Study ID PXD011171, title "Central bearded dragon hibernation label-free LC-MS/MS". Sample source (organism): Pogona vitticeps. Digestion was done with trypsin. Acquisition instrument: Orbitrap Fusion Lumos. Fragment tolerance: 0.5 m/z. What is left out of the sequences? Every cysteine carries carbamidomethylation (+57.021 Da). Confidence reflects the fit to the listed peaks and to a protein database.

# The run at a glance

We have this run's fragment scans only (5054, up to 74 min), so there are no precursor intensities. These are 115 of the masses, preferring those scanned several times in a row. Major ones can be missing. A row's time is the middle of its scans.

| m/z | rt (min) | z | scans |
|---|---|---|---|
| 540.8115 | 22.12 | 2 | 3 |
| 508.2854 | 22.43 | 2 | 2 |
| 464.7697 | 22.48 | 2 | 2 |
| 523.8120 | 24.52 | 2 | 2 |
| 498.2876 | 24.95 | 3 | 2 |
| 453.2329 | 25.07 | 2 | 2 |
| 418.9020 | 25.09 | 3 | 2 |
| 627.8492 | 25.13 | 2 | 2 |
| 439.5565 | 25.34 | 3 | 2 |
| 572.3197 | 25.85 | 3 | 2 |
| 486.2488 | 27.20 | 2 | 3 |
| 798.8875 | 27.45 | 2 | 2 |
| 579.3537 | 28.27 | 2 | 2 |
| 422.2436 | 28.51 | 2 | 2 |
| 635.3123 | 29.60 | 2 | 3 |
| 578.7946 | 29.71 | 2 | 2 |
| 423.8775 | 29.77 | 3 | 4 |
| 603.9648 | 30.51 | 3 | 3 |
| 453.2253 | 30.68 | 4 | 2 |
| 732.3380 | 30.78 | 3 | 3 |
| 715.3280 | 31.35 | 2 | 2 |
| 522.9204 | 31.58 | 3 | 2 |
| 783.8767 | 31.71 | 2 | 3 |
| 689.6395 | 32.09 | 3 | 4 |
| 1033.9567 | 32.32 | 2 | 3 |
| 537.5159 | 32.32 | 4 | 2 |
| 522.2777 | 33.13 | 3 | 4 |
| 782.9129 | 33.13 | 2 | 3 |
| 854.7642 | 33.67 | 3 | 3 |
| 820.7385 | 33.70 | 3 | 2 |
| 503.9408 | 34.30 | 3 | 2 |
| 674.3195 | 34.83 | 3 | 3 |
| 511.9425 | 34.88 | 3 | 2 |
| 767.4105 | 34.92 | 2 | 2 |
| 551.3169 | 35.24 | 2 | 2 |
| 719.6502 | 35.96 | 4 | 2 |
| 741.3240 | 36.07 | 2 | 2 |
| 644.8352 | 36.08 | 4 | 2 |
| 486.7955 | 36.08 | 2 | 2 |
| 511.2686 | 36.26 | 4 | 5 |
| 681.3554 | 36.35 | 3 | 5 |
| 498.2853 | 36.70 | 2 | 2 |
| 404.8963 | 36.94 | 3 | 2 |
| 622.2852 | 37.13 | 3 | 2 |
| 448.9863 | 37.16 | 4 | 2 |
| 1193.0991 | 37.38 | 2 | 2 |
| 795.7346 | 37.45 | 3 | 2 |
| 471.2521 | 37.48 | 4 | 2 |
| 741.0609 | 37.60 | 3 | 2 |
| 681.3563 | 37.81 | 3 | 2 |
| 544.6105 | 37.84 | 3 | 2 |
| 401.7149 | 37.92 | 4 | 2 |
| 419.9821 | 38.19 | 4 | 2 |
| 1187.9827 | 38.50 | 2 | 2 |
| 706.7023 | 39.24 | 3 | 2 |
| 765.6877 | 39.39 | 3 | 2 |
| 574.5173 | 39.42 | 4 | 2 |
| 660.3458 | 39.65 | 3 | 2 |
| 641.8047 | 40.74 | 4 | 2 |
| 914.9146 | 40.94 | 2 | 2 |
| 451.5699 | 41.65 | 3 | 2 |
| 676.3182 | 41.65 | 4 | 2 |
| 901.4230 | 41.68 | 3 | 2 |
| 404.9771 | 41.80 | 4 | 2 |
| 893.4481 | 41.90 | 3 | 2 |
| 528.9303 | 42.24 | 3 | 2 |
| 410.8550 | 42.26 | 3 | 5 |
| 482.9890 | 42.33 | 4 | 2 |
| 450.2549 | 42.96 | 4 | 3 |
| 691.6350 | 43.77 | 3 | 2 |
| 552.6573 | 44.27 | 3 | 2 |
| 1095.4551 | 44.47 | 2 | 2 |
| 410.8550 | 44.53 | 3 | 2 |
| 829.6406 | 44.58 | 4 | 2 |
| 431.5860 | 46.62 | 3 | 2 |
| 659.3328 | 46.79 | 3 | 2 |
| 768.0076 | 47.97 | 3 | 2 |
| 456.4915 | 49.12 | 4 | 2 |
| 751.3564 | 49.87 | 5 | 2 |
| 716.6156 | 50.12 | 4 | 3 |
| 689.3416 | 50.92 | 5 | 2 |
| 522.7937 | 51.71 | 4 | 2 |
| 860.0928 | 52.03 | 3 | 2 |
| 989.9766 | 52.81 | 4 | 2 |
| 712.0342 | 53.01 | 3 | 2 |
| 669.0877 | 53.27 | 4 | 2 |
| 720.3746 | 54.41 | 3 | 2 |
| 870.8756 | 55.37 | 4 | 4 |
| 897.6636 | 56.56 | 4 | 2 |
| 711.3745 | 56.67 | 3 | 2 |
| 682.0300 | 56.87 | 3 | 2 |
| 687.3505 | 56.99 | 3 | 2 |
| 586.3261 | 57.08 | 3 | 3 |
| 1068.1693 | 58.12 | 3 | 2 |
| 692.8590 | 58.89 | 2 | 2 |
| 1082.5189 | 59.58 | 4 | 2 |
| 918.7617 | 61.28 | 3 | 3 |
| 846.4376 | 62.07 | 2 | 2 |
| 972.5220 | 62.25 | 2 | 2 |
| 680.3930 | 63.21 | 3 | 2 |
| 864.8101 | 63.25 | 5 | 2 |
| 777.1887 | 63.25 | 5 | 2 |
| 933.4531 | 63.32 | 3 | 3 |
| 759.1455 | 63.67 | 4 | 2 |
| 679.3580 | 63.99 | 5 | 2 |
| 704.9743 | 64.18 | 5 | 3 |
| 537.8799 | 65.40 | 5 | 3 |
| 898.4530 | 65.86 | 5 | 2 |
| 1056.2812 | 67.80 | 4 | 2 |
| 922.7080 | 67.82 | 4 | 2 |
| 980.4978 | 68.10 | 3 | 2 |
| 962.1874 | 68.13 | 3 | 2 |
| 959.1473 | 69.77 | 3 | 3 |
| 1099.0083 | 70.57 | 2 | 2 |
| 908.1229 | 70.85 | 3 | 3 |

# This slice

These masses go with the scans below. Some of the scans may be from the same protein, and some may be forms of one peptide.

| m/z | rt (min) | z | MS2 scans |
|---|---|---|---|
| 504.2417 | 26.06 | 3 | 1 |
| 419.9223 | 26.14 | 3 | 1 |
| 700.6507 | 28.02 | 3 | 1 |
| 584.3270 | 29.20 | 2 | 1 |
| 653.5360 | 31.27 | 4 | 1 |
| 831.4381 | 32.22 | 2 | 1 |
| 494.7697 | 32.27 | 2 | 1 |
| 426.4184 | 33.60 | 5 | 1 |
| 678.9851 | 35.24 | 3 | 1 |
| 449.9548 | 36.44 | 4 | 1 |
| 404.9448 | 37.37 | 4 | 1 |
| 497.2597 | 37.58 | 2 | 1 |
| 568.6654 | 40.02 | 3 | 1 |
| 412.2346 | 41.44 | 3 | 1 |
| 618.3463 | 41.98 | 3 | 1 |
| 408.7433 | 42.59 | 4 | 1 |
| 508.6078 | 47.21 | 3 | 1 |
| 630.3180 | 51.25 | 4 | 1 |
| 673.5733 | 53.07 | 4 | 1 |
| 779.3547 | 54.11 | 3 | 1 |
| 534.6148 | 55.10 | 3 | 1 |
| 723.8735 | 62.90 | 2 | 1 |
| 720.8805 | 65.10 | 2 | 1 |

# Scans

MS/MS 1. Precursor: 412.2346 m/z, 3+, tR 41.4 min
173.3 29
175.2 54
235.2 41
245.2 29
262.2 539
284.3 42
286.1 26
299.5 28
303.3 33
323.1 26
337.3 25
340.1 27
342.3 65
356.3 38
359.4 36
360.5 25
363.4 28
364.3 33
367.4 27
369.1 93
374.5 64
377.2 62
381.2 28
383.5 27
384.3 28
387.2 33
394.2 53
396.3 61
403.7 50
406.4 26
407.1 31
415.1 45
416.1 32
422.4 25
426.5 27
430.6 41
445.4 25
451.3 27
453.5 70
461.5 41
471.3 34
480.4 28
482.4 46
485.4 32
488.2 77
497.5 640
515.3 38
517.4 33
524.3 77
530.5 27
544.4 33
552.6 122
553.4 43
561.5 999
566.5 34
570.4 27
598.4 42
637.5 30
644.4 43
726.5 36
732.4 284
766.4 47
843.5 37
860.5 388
Marked peaks:
  175.2 y1
  262.2 y2
  356.3 b6^2
  377.2 y3
  497.5 y8^2
  524.3 y4
  552.6 y9-H2O^2
  561.5 y9^2
  598.4 b5
  637.5 y5
  766.4 y6
First choice: IKAREIFDSR [99%]
From: phosphopyruvate hydratase (LOC110073260, A0A6J0SSP7)

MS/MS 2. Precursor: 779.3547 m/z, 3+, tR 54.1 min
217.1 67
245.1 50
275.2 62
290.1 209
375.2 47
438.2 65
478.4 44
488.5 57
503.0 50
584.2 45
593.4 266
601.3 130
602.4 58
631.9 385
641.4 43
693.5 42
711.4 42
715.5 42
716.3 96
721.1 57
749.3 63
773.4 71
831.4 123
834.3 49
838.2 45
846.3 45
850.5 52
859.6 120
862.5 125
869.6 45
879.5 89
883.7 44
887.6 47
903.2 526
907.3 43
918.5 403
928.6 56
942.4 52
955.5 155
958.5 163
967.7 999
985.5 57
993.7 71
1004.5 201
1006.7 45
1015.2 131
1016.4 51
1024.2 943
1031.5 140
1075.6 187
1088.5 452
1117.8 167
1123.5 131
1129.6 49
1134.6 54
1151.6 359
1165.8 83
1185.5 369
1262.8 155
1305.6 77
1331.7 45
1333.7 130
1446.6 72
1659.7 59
Marked peaks:
  275.2 y3
  290.1 b3
  438.2 y4
  593.4 y11^2
  601.3 y5
  602.4 y5 13C
  716.3 y6
  773.4 precursor-H2O^3
  831.4 y7
  850.5 y15-H2O^2
  859.6 y15^2 or b16-H2O^2
  903.2 y16^2
  918.5 y8
  958.5 y17-H2O^2
  967.7 y17^2
  1004.5 b9
  1015.2 y18-H2O^2
  1024.2 y18^2
  1031.5 y9
  1088.5 y10
  1117.8 y20^2
  1123.5 a10
  1134.6 b10-NH3
  1151.6 b10
  1185.5 y11
  1305.6 b12
First choice: TGMIESNRDFPGLSDDYYGAK [99%]
From: Disks large homolog 3 isoform X2 (DLG3, A0ABM5EVI8)

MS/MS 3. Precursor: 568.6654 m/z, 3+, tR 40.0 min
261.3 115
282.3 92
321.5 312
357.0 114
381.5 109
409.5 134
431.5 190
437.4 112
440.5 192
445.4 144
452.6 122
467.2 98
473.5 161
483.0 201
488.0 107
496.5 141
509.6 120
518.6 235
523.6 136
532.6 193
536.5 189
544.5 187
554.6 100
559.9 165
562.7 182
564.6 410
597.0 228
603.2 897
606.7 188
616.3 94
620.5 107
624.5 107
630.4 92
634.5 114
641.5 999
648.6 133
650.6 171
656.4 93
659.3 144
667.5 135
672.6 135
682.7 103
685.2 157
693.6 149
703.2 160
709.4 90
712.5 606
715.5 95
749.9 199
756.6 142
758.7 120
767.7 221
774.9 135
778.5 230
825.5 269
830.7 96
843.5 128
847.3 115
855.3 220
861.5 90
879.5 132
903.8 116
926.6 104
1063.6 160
Marked peaks:
  261.3 y2
  282.3 b3-H2O
  321.5 y6^2
  357.0 y7^2
  437.4 b4
  440.5 b8^2
  473.5 y4
  532.6 b10^2
  536.5 b5
  544.5 y5
  624.5 y6-NH3
  634.5 y12^2
  641.5 y6
  650.6 b6
  703.2 y13^2
  712.5 y7
  767.7 y14^2
  778.5 b7
  825.5 y8
  879.5 b8
  926.6 y9
  1063.6 b10
First choice: AVEHVNKTIAPALVNK [99%]
From: phosphopyruvate hydratase (LOC110073260, A0A6J0SSP7)

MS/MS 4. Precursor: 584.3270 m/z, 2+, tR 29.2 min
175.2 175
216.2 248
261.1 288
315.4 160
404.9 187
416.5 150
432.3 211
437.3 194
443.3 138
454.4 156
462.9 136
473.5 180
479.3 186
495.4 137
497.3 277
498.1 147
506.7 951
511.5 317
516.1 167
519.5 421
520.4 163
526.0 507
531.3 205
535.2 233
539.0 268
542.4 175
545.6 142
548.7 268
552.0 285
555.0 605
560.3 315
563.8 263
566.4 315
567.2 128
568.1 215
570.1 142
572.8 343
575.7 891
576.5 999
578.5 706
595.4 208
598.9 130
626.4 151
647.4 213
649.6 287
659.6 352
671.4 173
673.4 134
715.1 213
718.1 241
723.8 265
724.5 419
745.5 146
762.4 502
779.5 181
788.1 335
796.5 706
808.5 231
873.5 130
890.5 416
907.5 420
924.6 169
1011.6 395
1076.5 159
Marked peaks:
  216.2 a3
  261.1 y2
  443.3 b5
  462.9 y8^2
  479.3 y4-H2O
  497.3 y4
  511.5 b10^2
  542.4 b6
  575.7 precursor-H2O^2
  626.4 y5
  671.4 b7
  796.5 y7
  808.5 b8
  890.5 b9-NH3
  907.5 b9
  924.6 y8
  1011.6 y9
First choice: GVSKAVEHVNK [99%]
From: phosphopyruvate hydratase (LOC110073260, A0A6J0SSP7)

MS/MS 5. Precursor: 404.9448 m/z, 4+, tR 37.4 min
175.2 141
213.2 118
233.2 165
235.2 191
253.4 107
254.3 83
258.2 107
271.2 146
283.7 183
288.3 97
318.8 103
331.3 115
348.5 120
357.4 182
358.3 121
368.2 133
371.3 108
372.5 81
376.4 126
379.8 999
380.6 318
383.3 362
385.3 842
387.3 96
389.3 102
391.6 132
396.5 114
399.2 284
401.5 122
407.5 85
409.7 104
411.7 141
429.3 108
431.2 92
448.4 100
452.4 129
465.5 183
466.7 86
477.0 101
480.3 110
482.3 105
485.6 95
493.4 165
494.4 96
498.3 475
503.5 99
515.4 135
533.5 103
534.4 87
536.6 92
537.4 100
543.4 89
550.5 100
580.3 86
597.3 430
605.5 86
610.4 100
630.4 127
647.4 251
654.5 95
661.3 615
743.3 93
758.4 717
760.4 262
Marked peaks:
  175.2 y1
  271.2 b2
  368.2 b3-NH3
  379.8 y6^2
  383.3 y3
  385.3 b3
  429.3 y7^2
  480.3 y4-H2O
  482.3 b4
  498.3 y4
  580.3 b5-NH3
  597.3 b5
  661.3 y5
  758.4 y6
  760.4 b6
First choice: NRNPDYVPYDHAR [99%]
From: Receptor-type tyrosine-protein phosphatase-like N isoform X1 (PTPRN, A0A6J0THJ4)

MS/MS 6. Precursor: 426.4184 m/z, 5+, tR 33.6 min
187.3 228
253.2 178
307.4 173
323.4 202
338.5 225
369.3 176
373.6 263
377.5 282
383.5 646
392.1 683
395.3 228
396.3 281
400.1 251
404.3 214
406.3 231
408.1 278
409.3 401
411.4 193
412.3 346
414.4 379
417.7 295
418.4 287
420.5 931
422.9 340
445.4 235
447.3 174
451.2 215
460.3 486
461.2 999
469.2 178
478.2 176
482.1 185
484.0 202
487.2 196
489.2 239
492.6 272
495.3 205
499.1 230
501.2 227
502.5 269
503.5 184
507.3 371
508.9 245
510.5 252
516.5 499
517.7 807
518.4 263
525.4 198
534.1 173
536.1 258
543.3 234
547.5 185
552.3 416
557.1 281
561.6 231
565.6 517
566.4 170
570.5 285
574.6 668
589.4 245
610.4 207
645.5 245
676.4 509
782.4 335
Marked peaks:
  422.9 precursor-H2O^5
  461.2 y4
  489.2 b5-H2O
  495.3 y9^2
  507.3 b5
  570.5 b10^2
  589.4 y5
  676.4 y6
  782.4 b7
First choice: ALHNADCQKTVTISKPCGK [99%]
From: Pleiotrophin (PTN, A0A6J0TH65)

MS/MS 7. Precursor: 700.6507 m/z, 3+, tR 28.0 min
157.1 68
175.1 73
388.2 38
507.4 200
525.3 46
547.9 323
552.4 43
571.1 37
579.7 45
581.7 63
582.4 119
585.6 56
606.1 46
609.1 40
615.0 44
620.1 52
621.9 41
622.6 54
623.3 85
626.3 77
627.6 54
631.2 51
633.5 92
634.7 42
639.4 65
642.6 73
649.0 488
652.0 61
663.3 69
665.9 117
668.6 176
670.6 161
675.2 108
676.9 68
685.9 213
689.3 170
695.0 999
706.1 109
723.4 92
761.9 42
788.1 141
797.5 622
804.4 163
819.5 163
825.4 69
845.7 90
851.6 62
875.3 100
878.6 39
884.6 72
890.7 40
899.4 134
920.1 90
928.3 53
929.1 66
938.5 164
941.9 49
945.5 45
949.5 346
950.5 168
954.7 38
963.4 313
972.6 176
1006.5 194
Marked peaks:
  175.1 y1
  507.4 y5
  547.9 y10^2
  581.7 b10^2
  649.0 y12^2
  689.3 b6 or b12^2
  695.0 precursor-H2O^3
  723.4 y7
  797.5 b14^2
  804.4 b7
  851.6 y8
  884.6 b16^2
  920.1 b17^2
  938.5 y9
  949.5 y17-H2O^2
  963.4 b18^2
  1006.5 b9
First choice: AITCSRDSDRSQTDSSASR [99%]
From: Tectonin beta-propeller repeat-containing protein 1 isoform X1 (TECPR1, A0ABM5EZ52)

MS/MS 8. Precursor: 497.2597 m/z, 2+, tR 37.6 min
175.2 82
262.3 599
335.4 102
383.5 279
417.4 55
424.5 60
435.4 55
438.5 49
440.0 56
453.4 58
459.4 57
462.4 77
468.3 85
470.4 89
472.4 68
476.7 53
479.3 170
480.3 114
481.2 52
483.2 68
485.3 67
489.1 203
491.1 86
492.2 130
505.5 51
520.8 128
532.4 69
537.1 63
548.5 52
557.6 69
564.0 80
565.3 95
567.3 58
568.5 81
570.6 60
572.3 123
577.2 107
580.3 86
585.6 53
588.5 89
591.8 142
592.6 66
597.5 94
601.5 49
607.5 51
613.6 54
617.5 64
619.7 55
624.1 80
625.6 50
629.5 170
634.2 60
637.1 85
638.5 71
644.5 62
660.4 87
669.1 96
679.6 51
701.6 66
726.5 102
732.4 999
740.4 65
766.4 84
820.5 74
Compared with scan 1, the neutral mass is about 241.18 Da lighter. Shared peaks include scan 1's y1, y2 and y6.
Marked peaks:
  175.2 y1
  262.3 y2
  470.4 b4
  617.5 b5
  732.4 b6
  766.4 y6
First choice: AREIFDSR [95%]
From: phosphopyruvate hydratase (LOC110073260, A0A6J0SSP7)

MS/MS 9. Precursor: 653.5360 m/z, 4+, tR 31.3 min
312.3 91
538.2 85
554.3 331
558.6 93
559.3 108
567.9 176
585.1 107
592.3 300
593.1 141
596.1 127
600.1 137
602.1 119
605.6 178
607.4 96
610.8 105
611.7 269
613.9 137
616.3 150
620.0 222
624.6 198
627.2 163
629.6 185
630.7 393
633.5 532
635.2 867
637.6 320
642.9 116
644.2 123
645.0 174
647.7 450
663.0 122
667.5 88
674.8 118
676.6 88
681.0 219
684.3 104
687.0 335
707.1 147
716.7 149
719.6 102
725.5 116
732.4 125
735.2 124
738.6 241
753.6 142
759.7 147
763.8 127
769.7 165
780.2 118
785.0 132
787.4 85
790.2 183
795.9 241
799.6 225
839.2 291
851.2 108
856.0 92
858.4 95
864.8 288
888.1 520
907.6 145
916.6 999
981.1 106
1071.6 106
Marked peaks:
  554.3 b5
  592.3 y15^3
  681.0 y11^2
  687.0 y18^3
  738.6 y12^2
  780.2 b7
  795.9 y13^2
  888.1 y15^2
  916.6 y16^2
  981.1 y17^2
First choice: SSHQNPEGPSDDEDRDVQDEKAR [99%]
From: ABC-type organic anion transporter ABCA8-like isoform X1 (LOC110077805, A0ABM5FNA7)

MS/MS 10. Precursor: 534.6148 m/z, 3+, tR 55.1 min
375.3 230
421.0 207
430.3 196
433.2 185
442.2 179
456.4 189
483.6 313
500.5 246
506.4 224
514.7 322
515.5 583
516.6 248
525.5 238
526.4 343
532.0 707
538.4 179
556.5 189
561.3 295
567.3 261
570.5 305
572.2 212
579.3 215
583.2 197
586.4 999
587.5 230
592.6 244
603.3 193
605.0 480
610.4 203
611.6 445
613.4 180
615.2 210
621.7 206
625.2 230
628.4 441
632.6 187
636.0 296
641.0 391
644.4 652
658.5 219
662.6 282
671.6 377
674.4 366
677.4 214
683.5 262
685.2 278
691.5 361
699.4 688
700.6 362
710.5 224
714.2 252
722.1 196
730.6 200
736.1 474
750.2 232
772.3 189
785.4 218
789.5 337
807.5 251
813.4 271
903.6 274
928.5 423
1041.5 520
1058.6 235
Marked peaks:
  375.3 b3
  433.2 y4
  561.3 y5
  586.4 b5
  587.5 b5 13C
  641.0 b11-H2O^2
  674.4 y6
  691.5 b12-H2O^2
  699.4 b6
  736.1 b13^2
  789.5 y7
  813.4 b7
  903.6 y8
  928.5 b8
  1041.5 b9
First choice: SRMPNLNDLKETAL [99%]
From: Cyclin-dependent kinase-like 5 (CDKL5, A0A6J0TF73)

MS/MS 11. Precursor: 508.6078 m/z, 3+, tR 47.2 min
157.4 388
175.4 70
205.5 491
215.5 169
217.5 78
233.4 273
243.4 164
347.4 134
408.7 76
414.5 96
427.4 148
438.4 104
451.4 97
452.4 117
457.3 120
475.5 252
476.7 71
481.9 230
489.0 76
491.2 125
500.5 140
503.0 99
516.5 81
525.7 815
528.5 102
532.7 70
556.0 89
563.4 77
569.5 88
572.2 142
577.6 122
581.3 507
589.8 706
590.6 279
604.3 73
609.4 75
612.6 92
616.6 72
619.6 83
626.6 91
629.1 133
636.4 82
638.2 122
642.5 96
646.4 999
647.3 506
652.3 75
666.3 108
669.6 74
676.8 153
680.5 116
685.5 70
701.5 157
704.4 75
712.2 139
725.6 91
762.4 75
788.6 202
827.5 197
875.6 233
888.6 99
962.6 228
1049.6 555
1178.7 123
Marked peaks:
  175.4 y1
  233.4 b2
  347.4 y3
  438.4 y8^2
  457.3 b4-H2O or y4-H2O
  475.5 y4
  476.7 y4 13C
  481.9 y9^2
  503.0 precursor-H2O^3
  516.5 b10-H2O^2 or y10-H2O^2
  525.7 y10^2 or b10^2
  589.8 y11^2 or b11^2
  646.4 y12^2
  701.5 y6
  712.2 y13^2
  788.6 y7
  875.6 y8
  962.6 y9
  1049.6 y10 or b10
  1178.7 y11
First choice: TMLESSSSLIKTAR [99%]
From: Talin-2 (TLN2, A0ABM5EYZ9)

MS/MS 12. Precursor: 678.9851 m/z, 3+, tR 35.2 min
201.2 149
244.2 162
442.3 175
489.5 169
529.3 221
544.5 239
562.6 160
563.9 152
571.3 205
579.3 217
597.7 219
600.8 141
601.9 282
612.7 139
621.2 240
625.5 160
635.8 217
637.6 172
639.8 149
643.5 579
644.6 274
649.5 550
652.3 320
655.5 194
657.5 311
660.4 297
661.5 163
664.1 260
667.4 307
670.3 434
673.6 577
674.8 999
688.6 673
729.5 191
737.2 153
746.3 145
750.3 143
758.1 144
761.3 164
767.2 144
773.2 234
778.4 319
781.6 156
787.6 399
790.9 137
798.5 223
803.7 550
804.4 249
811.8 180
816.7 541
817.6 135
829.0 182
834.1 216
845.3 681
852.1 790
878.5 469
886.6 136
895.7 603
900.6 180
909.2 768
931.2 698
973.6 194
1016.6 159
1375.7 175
Marked peaks:
  544.5 b10^2
  635.8 b12-H2O^2 or y18^3
  649.5 b18^3
  660.4 y6
  661.5 y6 13C
  688.6 b13^2
  729.5 b6
  737.2 b14^2
  778.4 b15-H2O^2
  787.6 b15^2
  798.5 b7-H2O
  834.1 y8
  852.1 b16^2
  909.2 b17^2
  973.6 b18^2
  1016.6 b9
  1375.7 b13
First choice: MTRKPDSISANSSPTENEA [99%]
From: Dynein light intermediate chain (DYNC1LI2, A0ABM5ETP3)

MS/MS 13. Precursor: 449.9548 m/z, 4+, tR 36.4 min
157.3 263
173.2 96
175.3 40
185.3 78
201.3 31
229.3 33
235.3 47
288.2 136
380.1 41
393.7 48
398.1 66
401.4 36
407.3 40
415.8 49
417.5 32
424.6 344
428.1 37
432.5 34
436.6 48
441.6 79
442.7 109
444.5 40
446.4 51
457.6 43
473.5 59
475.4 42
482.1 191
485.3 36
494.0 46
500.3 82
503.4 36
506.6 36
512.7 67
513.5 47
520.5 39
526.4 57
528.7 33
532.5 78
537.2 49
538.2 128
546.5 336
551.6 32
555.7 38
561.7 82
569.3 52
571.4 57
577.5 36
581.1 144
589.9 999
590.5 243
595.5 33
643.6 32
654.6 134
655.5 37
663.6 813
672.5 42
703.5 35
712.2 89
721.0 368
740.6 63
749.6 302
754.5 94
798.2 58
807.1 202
Marked peaks:
  185.3 b2
  424.6 y6^2
  442.7 y10^3
  482.1 y7^2
  500.3 y12^3
  538.2 y13^3 or y8-NH3^2
  546.5 y8^2
  589.9 y9^2
  654.6 y10-H2O^2
  663.6 y10^2
  721.0 y11^2
  749.6 y12^2
  807.1 y13^2
First choice: ALDGDFSEDNRNKCR [99%]
From: Talin-2 (TLN2, A0ABM5EYZ9)

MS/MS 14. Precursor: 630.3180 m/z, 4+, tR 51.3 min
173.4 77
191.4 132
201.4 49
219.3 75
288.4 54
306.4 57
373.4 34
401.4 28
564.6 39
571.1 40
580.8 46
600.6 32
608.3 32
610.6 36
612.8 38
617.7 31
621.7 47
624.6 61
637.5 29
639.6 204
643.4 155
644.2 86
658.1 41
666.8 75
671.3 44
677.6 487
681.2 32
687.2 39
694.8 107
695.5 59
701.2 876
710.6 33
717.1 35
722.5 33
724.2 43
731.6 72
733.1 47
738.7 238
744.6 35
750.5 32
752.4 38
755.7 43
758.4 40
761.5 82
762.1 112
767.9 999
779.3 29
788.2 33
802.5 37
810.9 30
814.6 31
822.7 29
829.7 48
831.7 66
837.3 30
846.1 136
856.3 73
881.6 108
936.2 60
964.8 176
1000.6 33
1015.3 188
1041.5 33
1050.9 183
Marked peaks:
  191.4 a2
  219.3 b2
  306.4 b3
  639.6 y7
  643.4 y19^3
  738.7 y22^3
  750.5 y8-H2O
  755.7 b15^2
  856.3 y17^2
  881.6 y9
  936.2 y18^2
  964.8 y19^2
  1015.3 y20^2
  1050.9 y21^2
First choice: SMSLATGCWGRGTGSKLEPGALGPK [99%]
From: Membrane-associated phosphatidylinositol transfer protein 2 isoform X1 (PITPNM2, A0A6J0UCF7)

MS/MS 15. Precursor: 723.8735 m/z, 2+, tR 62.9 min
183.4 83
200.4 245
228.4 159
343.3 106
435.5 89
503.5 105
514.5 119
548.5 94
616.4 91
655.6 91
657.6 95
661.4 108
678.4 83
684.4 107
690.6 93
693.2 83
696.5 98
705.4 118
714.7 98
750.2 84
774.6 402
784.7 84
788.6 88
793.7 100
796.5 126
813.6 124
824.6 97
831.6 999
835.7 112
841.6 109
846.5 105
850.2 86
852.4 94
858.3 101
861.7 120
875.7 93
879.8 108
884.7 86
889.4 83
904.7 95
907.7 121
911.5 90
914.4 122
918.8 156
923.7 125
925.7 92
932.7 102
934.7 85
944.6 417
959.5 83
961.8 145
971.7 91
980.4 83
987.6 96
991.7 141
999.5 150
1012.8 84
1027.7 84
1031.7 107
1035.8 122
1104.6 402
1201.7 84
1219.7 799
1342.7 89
Marked peaks:
  228.4 b2
  343.3 b3
  435.5 y3
  548.5 y4
  616.4 b5
  774.6 y6
  813.6 y7-H2O
  831.6 y7
  944.6 y8
  1104.6 y9
  1201.7 y10-H2O
  1219.7 y10
First choice: NLDCLGPEILFR [99%]
From: Protein EFR3 homolog B isoform X1 (EFR3B, A0ABM5FA70)

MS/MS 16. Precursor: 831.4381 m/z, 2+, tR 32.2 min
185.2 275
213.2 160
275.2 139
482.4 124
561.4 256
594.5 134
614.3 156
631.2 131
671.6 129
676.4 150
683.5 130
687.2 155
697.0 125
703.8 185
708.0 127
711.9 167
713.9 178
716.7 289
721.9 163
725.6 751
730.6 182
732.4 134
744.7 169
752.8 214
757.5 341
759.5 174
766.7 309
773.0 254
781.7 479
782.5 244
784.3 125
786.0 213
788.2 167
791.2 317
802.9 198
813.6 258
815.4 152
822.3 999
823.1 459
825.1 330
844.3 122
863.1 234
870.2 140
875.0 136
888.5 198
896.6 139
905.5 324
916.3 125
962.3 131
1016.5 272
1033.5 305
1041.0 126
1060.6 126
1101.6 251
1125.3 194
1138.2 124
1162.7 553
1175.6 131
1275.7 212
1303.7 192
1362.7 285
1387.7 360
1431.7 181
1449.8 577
Marked peaks:
  185.2 a2
  213.2 b2
  275.2 y2
  482.4 b5-H2O
  561.4 y5
  676.4 y6
  725.6 y13^2
  757.5 b7
  781.7 y14^2
  822.3 precursor-H2O^2
  888.5 y8-NH3
  905.5 y8
  1016.5 y9-NH3
  1033.5 y9
  1101.6 b10
  1162.7 y10
  1275.7 y11
  1362.7 y12
  1387.7 b13
  1431.7 y13-H2O
  1449.8 y13
First choice: VISSIEQKTDGNDKK [99%]
From: 14-3-3 protein theta (YWHAQ, A0ABM5GIT4)

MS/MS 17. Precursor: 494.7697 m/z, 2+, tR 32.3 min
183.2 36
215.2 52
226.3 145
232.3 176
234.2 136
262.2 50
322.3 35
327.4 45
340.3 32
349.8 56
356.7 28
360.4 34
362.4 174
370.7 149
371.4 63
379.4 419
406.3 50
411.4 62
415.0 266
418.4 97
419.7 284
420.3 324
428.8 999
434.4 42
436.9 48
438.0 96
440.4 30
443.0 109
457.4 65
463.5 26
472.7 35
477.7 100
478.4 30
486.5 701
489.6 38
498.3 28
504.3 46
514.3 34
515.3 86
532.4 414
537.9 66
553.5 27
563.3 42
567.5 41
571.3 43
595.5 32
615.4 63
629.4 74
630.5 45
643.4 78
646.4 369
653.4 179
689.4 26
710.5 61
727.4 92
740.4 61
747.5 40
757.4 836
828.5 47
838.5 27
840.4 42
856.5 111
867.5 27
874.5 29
Marked peaks:
  215.2 y2-NH3
  232.3 y2
  234.2 a2
  262.2 b2
  360.4 y3
  379.4 b6^2
  418.4 b3
  428.8 b7^2
  438.0 y7^2
  440.4 y4-NH3
  457.4 y4
  514.3 b4-H2O
  515.3 b4-NH3
  532.4 b4
  571.3 y5
  629.4 b5
  710.5 y6-NH3
  727.4 y6
  740.4 b6-NH3
  757.4 b6
  838.5 b7-H2O
  856.5 b7
  874.5 y7
First choice: NFRNPKVN [99%]
From: phosphopyruvate hydratase (LOC110073260, A0A6J0SSP7)

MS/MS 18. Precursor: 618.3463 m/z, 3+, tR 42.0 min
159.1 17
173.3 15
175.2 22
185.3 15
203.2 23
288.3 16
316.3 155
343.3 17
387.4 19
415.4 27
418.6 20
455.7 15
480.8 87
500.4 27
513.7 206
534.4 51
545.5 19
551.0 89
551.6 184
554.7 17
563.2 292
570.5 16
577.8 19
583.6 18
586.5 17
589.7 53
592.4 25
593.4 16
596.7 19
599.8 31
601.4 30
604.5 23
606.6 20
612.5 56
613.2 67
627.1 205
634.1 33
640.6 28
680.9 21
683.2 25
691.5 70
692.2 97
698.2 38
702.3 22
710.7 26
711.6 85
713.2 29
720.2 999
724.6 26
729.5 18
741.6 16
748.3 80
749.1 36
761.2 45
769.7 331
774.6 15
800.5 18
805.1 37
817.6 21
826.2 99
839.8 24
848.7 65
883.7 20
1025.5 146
Marked peaks:
  203.2 b2
  316.3 b3
  415.4 b4
  513.7 y14^3
  534.4 y9^2
  551.0 y15^3
  563.2 y10^2
  601.4 b6
  612.5 precursor-H2O^3
  627.1 y11^2
  640.6 y5
  691.5 y12^2
  720.2 y13^2
  769.7 y14^2
  826.2 y15^2
First choice: SDLVGEKGPTQTPVRLR [99%]
From: SURF1-like protein (SURF1, A0A6J0TUF1)

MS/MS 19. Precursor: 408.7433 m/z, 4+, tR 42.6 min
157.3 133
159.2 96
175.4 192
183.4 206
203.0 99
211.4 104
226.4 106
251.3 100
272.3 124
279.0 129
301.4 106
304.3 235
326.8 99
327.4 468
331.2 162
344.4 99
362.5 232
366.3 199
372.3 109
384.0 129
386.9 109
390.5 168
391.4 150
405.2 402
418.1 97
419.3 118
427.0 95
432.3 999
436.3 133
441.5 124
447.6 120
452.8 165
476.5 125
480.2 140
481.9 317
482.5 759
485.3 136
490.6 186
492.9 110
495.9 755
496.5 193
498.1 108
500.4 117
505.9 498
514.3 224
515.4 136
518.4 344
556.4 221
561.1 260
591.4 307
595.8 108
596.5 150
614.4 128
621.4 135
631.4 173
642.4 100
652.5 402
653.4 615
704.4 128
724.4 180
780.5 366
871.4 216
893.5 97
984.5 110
Marked peaks:
  175.4 y1
  301.4 b3
  427.0 b8^2
  432.3 b4
  447.6 y7^2
  481.9 b9-H2O^2
  495.9 y8^2
  614.4 b11-H2O^2 or a6
  642.4 b6
  652.5 y5
  780.5 y6
  893.5 y7
First choice: RGSMPLPIKHQLVR [99%]
From: GTP-binding protein REM 2 (REM2, A0A6J0V1D5)

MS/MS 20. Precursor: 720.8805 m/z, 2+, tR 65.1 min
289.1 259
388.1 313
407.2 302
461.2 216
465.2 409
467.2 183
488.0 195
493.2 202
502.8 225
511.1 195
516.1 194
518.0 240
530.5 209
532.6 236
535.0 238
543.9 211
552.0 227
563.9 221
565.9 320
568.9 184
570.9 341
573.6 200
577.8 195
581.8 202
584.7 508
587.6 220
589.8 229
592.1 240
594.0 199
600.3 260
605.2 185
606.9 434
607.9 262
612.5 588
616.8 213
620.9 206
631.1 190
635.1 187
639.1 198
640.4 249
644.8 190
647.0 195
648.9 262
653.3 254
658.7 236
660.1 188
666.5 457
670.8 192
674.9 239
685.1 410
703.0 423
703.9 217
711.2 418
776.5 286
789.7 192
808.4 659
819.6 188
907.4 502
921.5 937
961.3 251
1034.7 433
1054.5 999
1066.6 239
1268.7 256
Marked peaks:
  407.2 y3
  465.2 b4
  518.0 b9^2
  612.5 b5
  808.4 b7
  921.5 b8
  1034.7 b9
First choice: IHVDFPVIICEV [90%]
From: Tumor suppressor candidate 2 (TUSC2, A0A6J0THP4)

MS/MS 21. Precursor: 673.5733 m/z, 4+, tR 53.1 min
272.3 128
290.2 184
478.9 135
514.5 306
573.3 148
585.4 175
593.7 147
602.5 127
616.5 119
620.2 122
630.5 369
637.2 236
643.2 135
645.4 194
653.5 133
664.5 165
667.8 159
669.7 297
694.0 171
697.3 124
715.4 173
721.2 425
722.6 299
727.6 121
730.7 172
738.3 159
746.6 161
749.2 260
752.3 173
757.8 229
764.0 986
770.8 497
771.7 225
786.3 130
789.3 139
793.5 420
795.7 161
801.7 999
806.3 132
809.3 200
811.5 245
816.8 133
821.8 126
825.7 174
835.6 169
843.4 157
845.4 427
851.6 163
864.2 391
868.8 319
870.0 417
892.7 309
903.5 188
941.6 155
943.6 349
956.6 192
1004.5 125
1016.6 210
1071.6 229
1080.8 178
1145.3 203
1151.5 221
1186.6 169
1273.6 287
Against scan 2, the neutral mass is about 355.22 Da heavier. Recurring here: scan 2's b3, b9 and b10. Shifted by that mass: scan 2's y3 to 630.5 (y6 here), y4 to 793.5 (y7 here), y5 to 956.6 (y8 here), y6 to 1071.6 (y9 here), y7 to 1186.6 (y10 here).
Marked peaks:
  290.2 b3
  478.9 y8^2
  514.5 y14^3
  573.3 y5
  630.5 y6
  653.5 b12^2
  694.0 y12^2
  715.4 b7-H2O
  721.2 y19^3
  722.6 y13^2
  764.0 y20^3
  770.8 y14^2
  793.5 y7
  801.7 y21^3
  835.6 y15-H2O^2
  845.4 y22^3
  864.2 y23^3
  868.8 b16^2
  956.6 y8
  1004.5 b9
  1071.6 y9
  1080.8 y19^2
  1145.3 y20^2
  1151.5 b10
  1186.6 y10
  1273.6 y11
First choice: TGMIESNRDFPGLSDDYYGAKNLK [99%]
From: Disks large homolog 3 isoform X2 (DLG3, A0ABM5EVI8)

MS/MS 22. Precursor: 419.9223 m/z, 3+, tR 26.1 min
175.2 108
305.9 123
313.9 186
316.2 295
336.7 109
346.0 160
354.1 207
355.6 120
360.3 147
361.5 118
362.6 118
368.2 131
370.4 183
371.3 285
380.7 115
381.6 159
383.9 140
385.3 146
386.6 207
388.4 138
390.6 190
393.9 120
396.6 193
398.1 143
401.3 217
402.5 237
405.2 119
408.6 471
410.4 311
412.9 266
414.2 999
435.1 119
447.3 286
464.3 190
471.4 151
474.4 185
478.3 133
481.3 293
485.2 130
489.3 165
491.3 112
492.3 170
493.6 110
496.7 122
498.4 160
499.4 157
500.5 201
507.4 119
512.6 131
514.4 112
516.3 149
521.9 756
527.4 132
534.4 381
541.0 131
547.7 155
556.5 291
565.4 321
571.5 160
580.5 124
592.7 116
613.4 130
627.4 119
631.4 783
Marked peaks:
  175.2 y1
  316.2 y5^2
  401.3 y3
  414.2 precursor-H2O^3
  565.4 y9^2
  627.4 b5
  631.4 y5
First choice: KQLEKETLLR [95%]
From: Lamin-B2 (LMNB2, A0A6J0TNK1)

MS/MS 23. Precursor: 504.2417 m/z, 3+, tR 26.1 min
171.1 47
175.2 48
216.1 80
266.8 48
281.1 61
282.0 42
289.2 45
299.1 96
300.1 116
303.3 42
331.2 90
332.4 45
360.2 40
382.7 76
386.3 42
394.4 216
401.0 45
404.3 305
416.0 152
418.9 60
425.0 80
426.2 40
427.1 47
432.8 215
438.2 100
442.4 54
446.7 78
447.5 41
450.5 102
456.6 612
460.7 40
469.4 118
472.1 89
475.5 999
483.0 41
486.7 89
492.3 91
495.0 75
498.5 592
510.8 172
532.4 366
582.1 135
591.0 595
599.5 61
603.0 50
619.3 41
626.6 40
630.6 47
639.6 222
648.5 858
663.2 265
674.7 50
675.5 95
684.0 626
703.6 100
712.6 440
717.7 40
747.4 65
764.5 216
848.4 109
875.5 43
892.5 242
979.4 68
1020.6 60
Marked peaks:
  175.2 y1
  216.1 b3
  266.8 y4^2
  303.3 y2
  331.2 b4
  382.7 y6^2
  386.3 y3-H2O
  394.4 y9^3
  404.3 y3
  425.0 b8^2
  432.8 y10^3
  456.6 y11^3
  475.5 y12^3
  498.5 precursor-H2O^3
  510.8 y8^2
  532.4 y4
  582.1 y9-H2O^2
  591.0 y9^2
  619.3 b6
  639.6 y10-H2O^2
  648.5 y10^2
  663.2 y5
  684.0 y11^2
  703.6 y12-H2O^2
  712.6 y12^2
  764.5 y6
  848.4 b8
  875.5 y7-NH3
  892.5 y7
  979.4 b9
  1020.6 y8
First choice: SGADCKQTMKTQR [99%]
From: Pleiotrophin (PTN, A0A6J0TH65)

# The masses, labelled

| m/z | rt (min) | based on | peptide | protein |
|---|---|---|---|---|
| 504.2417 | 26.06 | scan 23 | SGADCKQTMKTQR | PTN |
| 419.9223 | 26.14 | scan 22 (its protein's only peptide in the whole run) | KQLEKETLLR | LMNB2 (rests on one peptide) |
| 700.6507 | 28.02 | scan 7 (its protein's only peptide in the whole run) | AITCSRDSDRSQTDSSASR | TECPR1 (rests on one peptide) |
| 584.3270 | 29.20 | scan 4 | GVSKAVEHVNK | phosphopyruvate hydratase (A0A6J0SSP7) |
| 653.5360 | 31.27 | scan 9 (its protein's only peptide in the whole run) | SSHQNPEGPSDDEDRDVQDEKAR | ABC-type organic anion transporter ABCA8-like isoform X1 (A0ABM5FNA7) (rests on one peptide) |
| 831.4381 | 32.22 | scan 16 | VISSIEQKTDGNDKK | YWHAQ |
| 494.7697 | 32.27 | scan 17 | NFRNPKVN | phosphopyruvate hydratase (A0A6J0SSP7) |
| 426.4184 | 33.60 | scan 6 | ALHNADCQKTVTISKPCGK | PTN |
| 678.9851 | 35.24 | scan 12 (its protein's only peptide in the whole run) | MTRKPDSISANSSPTENEA | DYNC1LI2 (rests on one peptide) |
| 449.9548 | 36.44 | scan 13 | ALDGDFSEDNRNKCR | TLN2 |
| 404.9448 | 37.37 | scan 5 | NRNPDYVPYDHAR | PTPRN |
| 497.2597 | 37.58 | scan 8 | AREIFDSR | phosphopyruvate hydratase (A0A6J0SSP7) |
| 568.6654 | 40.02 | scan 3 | AVEHVNKTIAPALVNK | phosphopyruvate hydratase (A0A6J0SSP7) |
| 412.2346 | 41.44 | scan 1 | IKAREIFDSR | phosphopyruvate hydratase (A0A6J0SSP7) |
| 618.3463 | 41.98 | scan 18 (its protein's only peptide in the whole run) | SDLVGEKGPTQTPVRLR | SURF1 (rests on one peptide) |
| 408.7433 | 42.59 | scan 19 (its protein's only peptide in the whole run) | RGSMPLPIKHQLVR | REM2 (rests on one peptide) |
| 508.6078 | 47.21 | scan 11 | TMLESSSSLIKTAR | TLN2 |
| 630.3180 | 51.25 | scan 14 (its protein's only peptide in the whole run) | SMSLATGCWGRGTGSKLEPGALGPK | PITPNM2 (rests on one peptide) |
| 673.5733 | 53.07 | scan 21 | TGMIESNRDFPGLSDDYYGAKNLK | DLG3 |
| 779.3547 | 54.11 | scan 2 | TGMIESNRDFPGLSDDYYGAK | DLG3 |
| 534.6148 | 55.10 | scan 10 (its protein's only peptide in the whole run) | SRMPNLNDLKETAL | CDKL5 (rests on one peptide) |
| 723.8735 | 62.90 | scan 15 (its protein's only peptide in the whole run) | NLDCLGPEILFR | EFR3B (rests on one peptide) |
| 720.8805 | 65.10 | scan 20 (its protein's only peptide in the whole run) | IHVDFPVIICEV | TUSC2 (rests on one peptide) |

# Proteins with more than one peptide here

- Scans 1, 3, 4, 8 and 17: 5 peptides of phosphopyruvate hydratase (LOC110073260, A0A6J0SSP7). These scans cover residues 45-54, 100-119 and 466-473 of its 473 residues.
- Scans 2 and 21: 2 peptides of Disks large homolog 3 isoform X2 (DLG3, A0ABM5EVI8). These scans cover residues 629-652 of its 876 residues.
- Scans 6 and 23: 2 peptides of Pleiotrophin (PTN, A0A6J0TH65). These scans cover residues 70-82 and 123-141 of its 165 residues.
- Scans 11 and 13: 2 peptides of Talin-2 (TLN2, A0ABM5EYZ9). These scans cover residues 1547-1561 and 1607-1620 of its 2542 residues.